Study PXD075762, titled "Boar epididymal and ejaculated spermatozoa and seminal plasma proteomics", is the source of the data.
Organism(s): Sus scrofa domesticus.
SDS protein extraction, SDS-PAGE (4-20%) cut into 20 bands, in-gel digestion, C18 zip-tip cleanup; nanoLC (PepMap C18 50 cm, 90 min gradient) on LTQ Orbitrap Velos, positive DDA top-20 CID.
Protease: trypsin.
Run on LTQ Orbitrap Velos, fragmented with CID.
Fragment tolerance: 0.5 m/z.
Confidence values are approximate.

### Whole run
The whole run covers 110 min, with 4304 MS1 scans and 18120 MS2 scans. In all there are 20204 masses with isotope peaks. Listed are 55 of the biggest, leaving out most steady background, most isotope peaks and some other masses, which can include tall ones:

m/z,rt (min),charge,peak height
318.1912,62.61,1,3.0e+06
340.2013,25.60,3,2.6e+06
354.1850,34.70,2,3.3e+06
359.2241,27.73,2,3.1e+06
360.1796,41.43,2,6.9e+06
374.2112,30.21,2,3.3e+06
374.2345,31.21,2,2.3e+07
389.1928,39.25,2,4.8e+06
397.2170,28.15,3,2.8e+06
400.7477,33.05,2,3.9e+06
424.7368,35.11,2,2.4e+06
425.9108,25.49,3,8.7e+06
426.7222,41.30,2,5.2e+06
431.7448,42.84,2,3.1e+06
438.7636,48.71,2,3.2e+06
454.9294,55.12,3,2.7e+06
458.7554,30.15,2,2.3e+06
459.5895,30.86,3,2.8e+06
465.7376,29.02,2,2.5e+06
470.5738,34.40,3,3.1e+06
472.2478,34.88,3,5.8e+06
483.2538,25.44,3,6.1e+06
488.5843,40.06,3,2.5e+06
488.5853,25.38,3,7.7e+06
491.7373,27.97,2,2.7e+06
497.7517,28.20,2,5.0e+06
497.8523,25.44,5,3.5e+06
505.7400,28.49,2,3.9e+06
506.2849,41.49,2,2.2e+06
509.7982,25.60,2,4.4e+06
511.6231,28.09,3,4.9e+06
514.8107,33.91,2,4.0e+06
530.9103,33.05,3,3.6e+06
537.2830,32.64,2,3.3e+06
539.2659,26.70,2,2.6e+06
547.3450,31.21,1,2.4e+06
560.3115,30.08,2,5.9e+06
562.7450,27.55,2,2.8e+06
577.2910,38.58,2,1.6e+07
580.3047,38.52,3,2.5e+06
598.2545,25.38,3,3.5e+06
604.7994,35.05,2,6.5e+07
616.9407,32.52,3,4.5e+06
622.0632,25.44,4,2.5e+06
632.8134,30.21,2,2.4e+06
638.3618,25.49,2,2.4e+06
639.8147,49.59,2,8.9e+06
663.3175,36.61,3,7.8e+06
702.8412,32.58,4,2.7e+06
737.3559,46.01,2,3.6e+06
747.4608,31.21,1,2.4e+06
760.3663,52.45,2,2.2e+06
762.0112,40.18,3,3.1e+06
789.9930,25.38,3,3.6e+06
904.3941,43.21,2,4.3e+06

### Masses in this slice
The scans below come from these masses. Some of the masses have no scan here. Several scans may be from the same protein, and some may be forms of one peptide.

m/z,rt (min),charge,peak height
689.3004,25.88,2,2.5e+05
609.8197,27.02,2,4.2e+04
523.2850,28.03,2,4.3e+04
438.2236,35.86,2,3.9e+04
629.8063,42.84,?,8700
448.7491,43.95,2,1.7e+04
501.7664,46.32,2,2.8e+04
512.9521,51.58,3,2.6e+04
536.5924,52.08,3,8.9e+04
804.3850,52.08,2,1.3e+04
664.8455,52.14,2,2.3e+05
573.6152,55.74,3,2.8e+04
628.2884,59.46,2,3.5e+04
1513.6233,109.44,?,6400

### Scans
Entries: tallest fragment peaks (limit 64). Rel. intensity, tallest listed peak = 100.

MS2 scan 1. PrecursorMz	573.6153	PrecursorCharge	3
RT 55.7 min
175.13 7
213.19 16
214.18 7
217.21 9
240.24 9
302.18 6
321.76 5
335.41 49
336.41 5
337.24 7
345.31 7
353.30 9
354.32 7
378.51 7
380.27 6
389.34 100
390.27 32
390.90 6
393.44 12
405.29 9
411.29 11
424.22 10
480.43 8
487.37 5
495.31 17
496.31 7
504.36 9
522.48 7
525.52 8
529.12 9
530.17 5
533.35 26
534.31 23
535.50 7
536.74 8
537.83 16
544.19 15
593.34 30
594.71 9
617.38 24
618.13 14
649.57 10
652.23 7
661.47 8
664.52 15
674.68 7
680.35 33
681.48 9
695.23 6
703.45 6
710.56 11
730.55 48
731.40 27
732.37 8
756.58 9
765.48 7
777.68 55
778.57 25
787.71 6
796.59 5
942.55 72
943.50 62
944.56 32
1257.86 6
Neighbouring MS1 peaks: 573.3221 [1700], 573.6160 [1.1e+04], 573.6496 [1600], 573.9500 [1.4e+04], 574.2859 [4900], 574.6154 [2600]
Fragment assignments:
y4	533.35
y5	680.35
y6	777.68
y6^2	389.34
y8^2	495.31
y12^2	710.56
b5	617.38
b6	730.55
b8	942.55
b3-17	380.27
b7-18^2	405.29
b11-18^2	649.57
y5+i	681.48
b6+i	731.40
y6+i	778.57
Peptide call: C[+39.9949]RPGYLPDPFETRK
Confidence in the match: medium, 70%
Next best: something else [very low, 30%]
From: Membrane cofactor protein (LOC100736569, A0A8D1VQH9), if the peptide is right

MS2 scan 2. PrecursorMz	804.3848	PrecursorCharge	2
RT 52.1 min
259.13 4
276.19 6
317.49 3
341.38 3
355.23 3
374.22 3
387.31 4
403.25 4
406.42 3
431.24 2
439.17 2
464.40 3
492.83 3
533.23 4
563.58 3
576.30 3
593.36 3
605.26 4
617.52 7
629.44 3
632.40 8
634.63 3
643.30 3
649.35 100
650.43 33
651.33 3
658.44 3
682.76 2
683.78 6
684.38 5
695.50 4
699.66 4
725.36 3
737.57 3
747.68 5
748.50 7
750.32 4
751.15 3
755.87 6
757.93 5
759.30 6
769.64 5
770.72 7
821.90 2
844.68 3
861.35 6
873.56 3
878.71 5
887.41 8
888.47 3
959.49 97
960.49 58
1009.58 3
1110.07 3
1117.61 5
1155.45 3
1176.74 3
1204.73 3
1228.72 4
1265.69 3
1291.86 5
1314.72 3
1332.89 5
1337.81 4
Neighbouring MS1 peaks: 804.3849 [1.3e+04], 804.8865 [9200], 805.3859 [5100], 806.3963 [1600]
Fragment assignments:
y2	276.19
y5	649.35
y7	861.35
b8	959.49
y2-17	259.13
y3-18	387.31
y5-17	632.40
y10-18	1176.74
b11-18	1314.72
y5+i	650.43
b8+i	960.49
Peptide call: C[+57.0215]RPGYLPDPFETR
Confidence in the match: high, 98%
Next best: n/a
From: Membrane cofactor protein (LOC100736569, A0A8D1VQH9)

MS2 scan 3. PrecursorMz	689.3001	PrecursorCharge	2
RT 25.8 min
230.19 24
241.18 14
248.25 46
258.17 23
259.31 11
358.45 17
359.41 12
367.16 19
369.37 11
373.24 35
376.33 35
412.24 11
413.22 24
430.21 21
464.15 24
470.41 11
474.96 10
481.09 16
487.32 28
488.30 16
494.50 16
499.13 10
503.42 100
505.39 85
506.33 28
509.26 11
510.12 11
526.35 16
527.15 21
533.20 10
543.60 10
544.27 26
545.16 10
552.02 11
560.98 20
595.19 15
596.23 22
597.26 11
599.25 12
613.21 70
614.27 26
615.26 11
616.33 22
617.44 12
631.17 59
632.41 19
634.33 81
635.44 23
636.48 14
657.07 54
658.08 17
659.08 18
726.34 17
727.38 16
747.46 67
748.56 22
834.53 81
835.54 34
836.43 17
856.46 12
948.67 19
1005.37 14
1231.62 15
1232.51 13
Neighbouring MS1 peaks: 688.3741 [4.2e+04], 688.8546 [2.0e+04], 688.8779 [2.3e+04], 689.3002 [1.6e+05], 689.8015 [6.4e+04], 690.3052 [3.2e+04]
Fragment assignments:
y2	248.25
y3	376.33
y4	505.39
y5	634.33
y6	747.46
y7	834.53
y8	948.67
y8^2	474.96
y9^2	503.42
y10^2	560.98
b2	258.17
b3	373.24
b4	430.21
b5	544.27
b6	631.17
b11	1231.62
y4-18	487.32
b2-17	241.18
b4-18	412.24
b4-17	413.22
b5-17	527.15
b6-18	613.21
b7-18	726.34
a2 or y2-18	230.19
b11^2 or y5-18	616.33
y4+i	506.33
b5+i	545.16
y5+i	635.44
y6+i	748.56
y7+i	835.54
b11+i	1232.51
Peptide call: C[+39.9949]NDGNSLEEKTK
Confidence in the match: medium, 75%
Next best: something else [very low, 25%]
From: Uncharacterized protein (A0A8D1DKE7), if the peptide is right

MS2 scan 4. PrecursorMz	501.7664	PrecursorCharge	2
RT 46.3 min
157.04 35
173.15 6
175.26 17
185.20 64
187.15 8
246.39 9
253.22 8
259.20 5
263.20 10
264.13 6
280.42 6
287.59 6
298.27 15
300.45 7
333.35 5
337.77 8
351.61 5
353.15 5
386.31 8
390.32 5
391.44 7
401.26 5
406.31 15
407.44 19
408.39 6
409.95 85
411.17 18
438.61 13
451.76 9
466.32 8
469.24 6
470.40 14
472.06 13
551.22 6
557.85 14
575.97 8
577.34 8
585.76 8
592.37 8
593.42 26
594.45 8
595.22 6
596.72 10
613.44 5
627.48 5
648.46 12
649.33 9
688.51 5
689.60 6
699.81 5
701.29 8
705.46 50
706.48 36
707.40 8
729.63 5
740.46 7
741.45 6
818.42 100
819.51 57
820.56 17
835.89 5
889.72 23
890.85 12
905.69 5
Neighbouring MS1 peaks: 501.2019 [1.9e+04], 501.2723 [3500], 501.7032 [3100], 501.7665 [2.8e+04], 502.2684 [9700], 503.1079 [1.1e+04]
Fragment assignments:
y2	333.35
y3	390.32
y5	648.46
y6	705.46
y7	818.42
y7^2	409.95
y8	889.72
b2	185.20
b3	298.27
b6	613.44
y6-17	688.51
b3-18	280.42
b5-18	466.32
a2	157.04
y7+i	819.51
y8+i	890.85
Peptide call: LALGEEGWK
Confidence in the match: high, 99%
Next best: n/a
From: Ciliary microtubule inner protein 2A-C-like domain-containing protein (A0A8D0M0Z0)

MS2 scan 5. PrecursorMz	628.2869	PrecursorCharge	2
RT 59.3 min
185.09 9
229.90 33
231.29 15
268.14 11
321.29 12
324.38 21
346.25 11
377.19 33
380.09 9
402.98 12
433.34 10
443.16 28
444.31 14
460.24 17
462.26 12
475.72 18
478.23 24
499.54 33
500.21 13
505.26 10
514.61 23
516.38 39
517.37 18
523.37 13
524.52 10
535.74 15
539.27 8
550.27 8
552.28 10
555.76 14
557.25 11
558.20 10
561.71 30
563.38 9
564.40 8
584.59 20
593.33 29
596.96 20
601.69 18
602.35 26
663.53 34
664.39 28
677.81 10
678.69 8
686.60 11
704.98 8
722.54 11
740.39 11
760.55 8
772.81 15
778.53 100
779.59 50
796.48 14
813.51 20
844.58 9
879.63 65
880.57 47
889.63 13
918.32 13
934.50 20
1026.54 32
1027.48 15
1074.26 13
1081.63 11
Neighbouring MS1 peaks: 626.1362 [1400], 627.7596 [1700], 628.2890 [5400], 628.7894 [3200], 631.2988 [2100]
Fragment assignments:
y4	516.38
y5	663.53
y6	778.53
y7	879.63
y8	1026.54
b3	377.19
b4	478.23
b5	593.33
b6	740.39
b9	1081.63
y6-18	760.55
b4-18	460.24
y6+i	779.59
y8+i	1027.48
Peptide call: N[+0.9840]NFTDFNNIR
Confidence in the match: medium, 75%
Next best: NN[+0.9840]FTDFNNIR [very low, 20%]
These differ only in where the modification sits.
From: Adenosine 5'-monophosphoramidase HINT3 (HINT3, A0A8D0JUM2)

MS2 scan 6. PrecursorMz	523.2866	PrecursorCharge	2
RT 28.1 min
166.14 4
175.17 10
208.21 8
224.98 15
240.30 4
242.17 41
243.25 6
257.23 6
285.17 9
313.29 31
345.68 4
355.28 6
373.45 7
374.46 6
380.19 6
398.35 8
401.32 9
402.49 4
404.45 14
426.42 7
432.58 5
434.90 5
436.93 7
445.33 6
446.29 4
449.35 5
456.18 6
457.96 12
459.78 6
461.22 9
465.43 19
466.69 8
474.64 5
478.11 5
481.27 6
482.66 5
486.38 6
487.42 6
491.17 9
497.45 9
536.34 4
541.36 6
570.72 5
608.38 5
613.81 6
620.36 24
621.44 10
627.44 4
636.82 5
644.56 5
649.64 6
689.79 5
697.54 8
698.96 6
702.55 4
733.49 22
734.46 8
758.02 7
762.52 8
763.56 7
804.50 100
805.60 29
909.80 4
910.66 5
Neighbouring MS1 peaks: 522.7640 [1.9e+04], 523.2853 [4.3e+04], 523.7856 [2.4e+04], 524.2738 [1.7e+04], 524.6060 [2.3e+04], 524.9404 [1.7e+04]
Fragment assignments:
y1	175.17
y4	404.45
y6	620.36
y7	733.49
y8	804.50
y9^2	466.69
b2	242.17
b3	313.29
b4	426.42
b5	541.36
y5-18	487.42
y9-18^2	457.96
a3	285.17
a4	398.35
y6+i	621.44
y7+i	734.46
y8+i	805.60
Peptide call: IQALDTGTAR
Confidence in the match: high, 99%
Next best: n/a
From: Cathepsin F (CTSF, A0A8D0NBE3)

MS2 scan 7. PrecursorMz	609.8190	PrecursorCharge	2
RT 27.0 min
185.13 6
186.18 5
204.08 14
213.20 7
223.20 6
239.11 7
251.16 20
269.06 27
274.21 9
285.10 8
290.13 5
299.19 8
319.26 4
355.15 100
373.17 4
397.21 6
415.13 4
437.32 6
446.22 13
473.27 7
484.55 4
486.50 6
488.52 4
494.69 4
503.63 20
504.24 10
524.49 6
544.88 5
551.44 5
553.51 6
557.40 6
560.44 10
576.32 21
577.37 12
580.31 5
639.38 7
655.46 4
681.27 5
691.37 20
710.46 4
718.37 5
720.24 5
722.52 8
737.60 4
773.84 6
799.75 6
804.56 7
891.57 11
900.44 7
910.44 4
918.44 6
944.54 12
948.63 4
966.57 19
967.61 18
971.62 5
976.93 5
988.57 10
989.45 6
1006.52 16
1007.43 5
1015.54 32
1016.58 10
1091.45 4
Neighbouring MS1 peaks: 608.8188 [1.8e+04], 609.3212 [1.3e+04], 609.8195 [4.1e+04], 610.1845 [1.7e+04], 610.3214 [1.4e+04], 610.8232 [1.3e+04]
Fragment assignments:
y2	204.08
y3	319.26
y5	576.32
y6	691.37
y7	804.56
y8	891.57
y8^2	446.22
y9	1006.52
y9^2	503.63
y10^2	560.44
b2	213.20
b4	415.13
b8	900.44
b9	1015.54
y9-18	988.57
b4-18	397.21
a2	185.13
y9+i	1007.43
b9+i	1016.58
Peptide call: VLDSLDRTN[+0.9840]GK
Confidence in the match: high, 99%
Next best: n/a
From: BRI3 binding protein (BRI3BP, A0A4X1UKF5)

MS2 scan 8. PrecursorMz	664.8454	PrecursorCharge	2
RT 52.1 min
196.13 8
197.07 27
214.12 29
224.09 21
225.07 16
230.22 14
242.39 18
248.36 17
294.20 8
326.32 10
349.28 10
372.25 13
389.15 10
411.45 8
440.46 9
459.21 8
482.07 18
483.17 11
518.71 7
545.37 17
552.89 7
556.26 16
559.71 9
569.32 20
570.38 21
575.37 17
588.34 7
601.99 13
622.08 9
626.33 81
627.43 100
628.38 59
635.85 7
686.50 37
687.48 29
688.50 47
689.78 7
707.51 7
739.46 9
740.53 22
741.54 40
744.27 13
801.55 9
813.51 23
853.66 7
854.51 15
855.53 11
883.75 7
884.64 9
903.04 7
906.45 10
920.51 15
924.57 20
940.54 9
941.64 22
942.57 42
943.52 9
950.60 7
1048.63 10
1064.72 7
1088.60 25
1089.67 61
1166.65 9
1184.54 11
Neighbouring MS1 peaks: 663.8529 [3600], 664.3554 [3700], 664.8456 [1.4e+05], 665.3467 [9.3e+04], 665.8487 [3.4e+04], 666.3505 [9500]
Fragment assignments:
y2	248.36
y3	411.45
y4	482.07
y5	569.32
y6	626.33
y7	739.46
y8	853.66
y9	940.54
b2	242.39
b3	389.15
y2-18	230.22
b2-18	224.09
b3-17	372.25
b4-17	459.21
b10-17	1064.72
a2	214.12
Peptide call: QLFSNLGSAYTK
Confidence in the match: high, 99%
Next best: n/a
From: Actin-associated protein FAM107A (FAM3D, A0A5G2R7E3)

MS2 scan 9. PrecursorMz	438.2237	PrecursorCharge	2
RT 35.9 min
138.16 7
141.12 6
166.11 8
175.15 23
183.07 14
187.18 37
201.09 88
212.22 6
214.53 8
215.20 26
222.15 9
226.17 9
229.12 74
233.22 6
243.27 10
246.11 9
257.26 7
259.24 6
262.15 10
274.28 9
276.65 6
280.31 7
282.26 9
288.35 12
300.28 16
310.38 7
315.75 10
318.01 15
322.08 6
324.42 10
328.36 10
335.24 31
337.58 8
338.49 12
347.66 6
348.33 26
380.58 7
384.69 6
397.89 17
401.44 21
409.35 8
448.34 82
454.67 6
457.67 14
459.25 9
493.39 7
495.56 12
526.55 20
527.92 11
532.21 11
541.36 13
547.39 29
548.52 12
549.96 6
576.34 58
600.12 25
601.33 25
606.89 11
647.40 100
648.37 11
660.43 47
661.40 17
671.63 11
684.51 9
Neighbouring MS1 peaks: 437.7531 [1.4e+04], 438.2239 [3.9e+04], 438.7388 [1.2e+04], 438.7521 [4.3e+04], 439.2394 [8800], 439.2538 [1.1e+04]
Fragment assignments:
y1	175.15
y2	335.24
y3	448.34
y4	576.34
y5	647.40
y5^2	324.42
b2	229.12
b3	300.28
b5	541.36
b3-18	282.26
a2	201.09
y5+i	648.37
Peptide call: DLAQLC[+57.0215]R
Confidence in the match: high, 99%
Next best: n/a
From: IQ domain-containing protein N (A0A8D0XMN2)

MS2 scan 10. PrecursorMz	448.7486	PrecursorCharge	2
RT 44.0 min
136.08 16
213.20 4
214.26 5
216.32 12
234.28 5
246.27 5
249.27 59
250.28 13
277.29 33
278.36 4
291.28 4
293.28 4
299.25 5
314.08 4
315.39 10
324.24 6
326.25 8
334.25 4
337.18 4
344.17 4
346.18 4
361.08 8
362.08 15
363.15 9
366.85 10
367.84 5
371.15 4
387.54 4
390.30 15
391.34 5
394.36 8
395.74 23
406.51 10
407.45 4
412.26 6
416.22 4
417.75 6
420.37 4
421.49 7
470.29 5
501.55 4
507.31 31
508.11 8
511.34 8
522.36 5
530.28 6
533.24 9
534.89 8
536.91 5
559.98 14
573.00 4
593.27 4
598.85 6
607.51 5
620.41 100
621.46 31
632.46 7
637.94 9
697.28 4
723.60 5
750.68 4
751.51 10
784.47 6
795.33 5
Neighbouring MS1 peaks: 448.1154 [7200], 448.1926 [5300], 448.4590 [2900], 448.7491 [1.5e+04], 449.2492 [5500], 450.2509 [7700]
Fragment assignments:
y2	234.28
y3	394.36
y4	507.31
y5	620.41
b2	277.29
b3	390.30
a2	249.27
Imm-Y	136.08
b3+i	391.34
y5+i	621.46
Peptide call: LYLLC[+57.0215]SK
Confidence in the match: fairly high, 95%
Next best: n/a
From: Ribonuclease A-domain domain-containing protein (A0A8D0QG09)

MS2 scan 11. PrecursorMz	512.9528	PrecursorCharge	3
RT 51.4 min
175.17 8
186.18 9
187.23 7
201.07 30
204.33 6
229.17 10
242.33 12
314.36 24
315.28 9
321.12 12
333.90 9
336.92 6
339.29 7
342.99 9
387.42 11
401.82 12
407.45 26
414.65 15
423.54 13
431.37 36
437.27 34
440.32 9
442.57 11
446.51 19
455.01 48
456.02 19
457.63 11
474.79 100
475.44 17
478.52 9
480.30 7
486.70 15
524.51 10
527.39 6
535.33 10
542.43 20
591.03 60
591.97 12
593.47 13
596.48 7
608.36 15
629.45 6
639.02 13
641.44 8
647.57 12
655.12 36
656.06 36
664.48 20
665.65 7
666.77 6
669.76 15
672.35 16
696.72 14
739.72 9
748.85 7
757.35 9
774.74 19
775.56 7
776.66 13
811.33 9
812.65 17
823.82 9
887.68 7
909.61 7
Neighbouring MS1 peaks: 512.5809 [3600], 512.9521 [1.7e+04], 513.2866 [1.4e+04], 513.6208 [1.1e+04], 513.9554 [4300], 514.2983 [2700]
Fragment assignments:
y3	407.45
y3^2	204.33
y4	535.33
y5	664.48
y7^2	455.01
y10^2	591.03
y11^2	655.12
y12^3	474.79
b2	229.17
b5	542.43
b6	629.45
y2-18	242.33
b3-18	339.29
b5-18	524.51
a2	201.07
b8^2 or y11^3	437.27
y5+i	665.65
Peptide call: DLKGKSPFEQFLK
Confidence in the match: high, 99%
Next best: n/a
From: Actin-associated protein FAM107A (FAM3D, A0A5G2R7E3)

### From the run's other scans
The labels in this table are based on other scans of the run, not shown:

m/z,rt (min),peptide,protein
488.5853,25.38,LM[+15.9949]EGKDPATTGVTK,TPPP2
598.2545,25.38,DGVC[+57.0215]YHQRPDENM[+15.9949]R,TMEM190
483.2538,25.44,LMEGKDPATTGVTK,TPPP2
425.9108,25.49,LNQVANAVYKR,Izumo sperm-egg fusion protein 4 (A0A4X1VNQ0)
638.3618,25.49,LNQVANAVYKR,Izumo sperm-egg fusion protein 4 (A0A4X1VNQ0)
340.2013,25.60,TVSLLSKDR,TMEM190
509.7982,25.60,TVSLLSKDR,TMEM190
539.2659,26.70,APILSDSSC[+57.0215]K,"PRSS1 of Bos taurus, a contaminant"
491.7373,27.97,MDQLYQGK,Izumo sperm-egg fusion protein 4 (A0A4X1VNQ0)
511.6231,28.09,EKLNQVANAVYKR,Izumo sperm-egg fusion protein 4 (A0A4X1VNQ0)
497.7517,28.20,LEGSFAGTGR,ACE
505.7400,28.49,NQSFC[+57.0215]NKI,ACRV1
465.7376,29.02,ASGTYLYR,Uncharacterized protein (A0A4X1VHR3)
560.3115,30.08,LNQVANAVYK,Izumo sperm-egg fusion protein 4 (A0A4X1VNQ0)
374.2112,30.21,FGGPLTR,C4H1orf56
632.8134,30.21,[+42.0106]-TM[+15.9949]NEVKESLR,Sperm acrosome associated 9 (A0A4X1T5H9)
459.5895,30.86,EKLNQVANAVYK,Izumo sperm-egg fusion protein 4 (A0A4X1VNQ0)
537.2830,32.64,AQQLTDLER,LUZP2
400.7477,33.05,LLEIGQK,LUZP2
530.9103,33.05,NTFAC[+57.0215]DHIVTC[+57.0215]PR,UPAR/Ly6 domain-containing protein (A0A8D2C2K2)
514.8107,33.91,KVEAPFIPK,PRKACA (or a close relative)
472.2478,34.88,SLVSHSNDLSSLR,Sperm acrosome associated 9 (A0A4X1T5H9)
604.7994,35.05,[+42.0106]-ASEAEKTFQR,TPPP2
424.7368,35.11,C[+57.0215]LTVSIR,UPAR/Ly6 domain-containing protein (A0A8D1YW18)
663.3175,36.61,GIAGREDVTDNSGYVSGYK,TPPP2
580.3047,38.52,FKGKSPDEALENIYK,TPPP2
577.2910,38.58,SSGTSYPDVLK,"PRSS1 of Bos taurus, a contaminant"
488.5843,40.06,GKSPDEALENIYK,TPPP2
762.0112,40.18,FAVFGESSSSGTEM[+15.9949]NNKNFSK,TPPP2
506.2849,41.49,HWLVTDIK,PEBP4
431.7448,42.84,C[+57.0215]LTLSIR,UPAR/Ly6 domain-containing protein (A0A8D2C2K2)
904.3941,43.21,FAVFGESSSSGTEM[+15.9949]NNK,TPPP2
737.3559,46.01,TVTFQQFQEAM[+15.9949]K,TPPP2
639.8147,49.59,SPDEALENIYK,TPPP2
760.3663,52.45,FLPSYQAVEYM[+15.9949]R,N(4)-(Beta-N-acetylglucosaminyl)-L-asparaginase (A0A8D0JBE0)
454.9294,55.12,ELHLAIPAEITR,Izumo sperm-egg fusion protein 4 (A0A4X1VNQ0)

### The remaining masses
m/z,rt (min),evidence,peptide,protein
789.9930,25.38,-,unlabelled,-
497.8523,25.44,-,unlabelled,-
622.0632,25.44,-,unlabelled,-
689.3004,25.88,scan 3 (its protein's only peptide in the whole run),C[+39.9949]NDGNSLEEKTK (uncertain),"Uncharacterized protein (A0A8D1DKE7), if the peptide is right (rests on one peptide)"
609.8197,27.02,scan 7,VLDSLDRTN[+0.9840]GK,BRI3BP
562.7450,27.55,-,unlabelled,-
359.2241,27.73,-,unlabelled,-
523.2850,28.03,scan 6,IQALDTGTAR,CTSF
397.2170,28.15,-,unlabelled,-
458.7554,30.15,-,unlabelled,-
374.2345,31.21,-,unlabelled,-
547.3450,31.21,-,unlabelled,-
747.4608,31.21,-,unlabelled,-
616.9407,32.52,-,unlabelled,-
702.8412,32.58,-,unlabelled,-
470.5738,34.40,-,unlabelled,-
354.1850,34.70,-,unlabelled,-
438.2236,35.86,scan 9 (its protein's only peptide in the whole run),DLAQLC[+57.0215]R,IQ domain-containing protein N (A0A8D0XMN2) (rests on one peptide)
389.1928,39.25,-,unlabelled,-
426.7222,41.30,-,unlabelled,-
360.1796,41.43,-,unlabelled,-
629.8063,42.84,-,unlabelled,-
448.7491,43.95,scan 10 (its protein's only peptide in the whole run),LYLLC[+57.0215]SK,Ribonuclease A-domain domain-containing protein (A0A8D0QG09) (rests on one peptide)
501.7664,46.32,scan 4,LALGEEGWK,Ciliary microtubule inner protein 2A-C-like domain-containing protein (A0A8D0M0Z0)
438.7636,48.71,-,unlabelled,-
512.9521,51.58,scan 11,DLKGKSPFEQFLK,FAM3D
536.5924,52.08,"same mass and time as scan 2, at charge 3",C[+57.0215]RPGYLPDPFETR,Membrane cofactor protein (A0A8D1VQH9)
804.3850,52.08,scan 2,C[+57.0215]RPGYLPDPFETR,Membrane cofactor protein (A0A8D1VQH9)
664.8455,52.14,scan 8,QLFSNLGSAYTK,FAM3D
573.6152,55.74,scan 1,C[+39.9949]RPGYLPDPFETRK (uncertain),"Membrane cofactor protein (A0A8D1VQH9), if the peptide is right"
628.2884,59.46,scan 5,N[+0.9840]NFTDFNNIR (site uncertain),HINT3
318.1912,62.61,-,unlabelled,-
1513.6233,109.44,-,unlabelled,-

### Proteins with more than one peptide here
- Scans 8 and 11: 2 peptides of Actin-associated protein FAM107A (FAM3D, A0A5G2R7E3). These scans cover residues 159-170 and 185-197 of its 359 residues.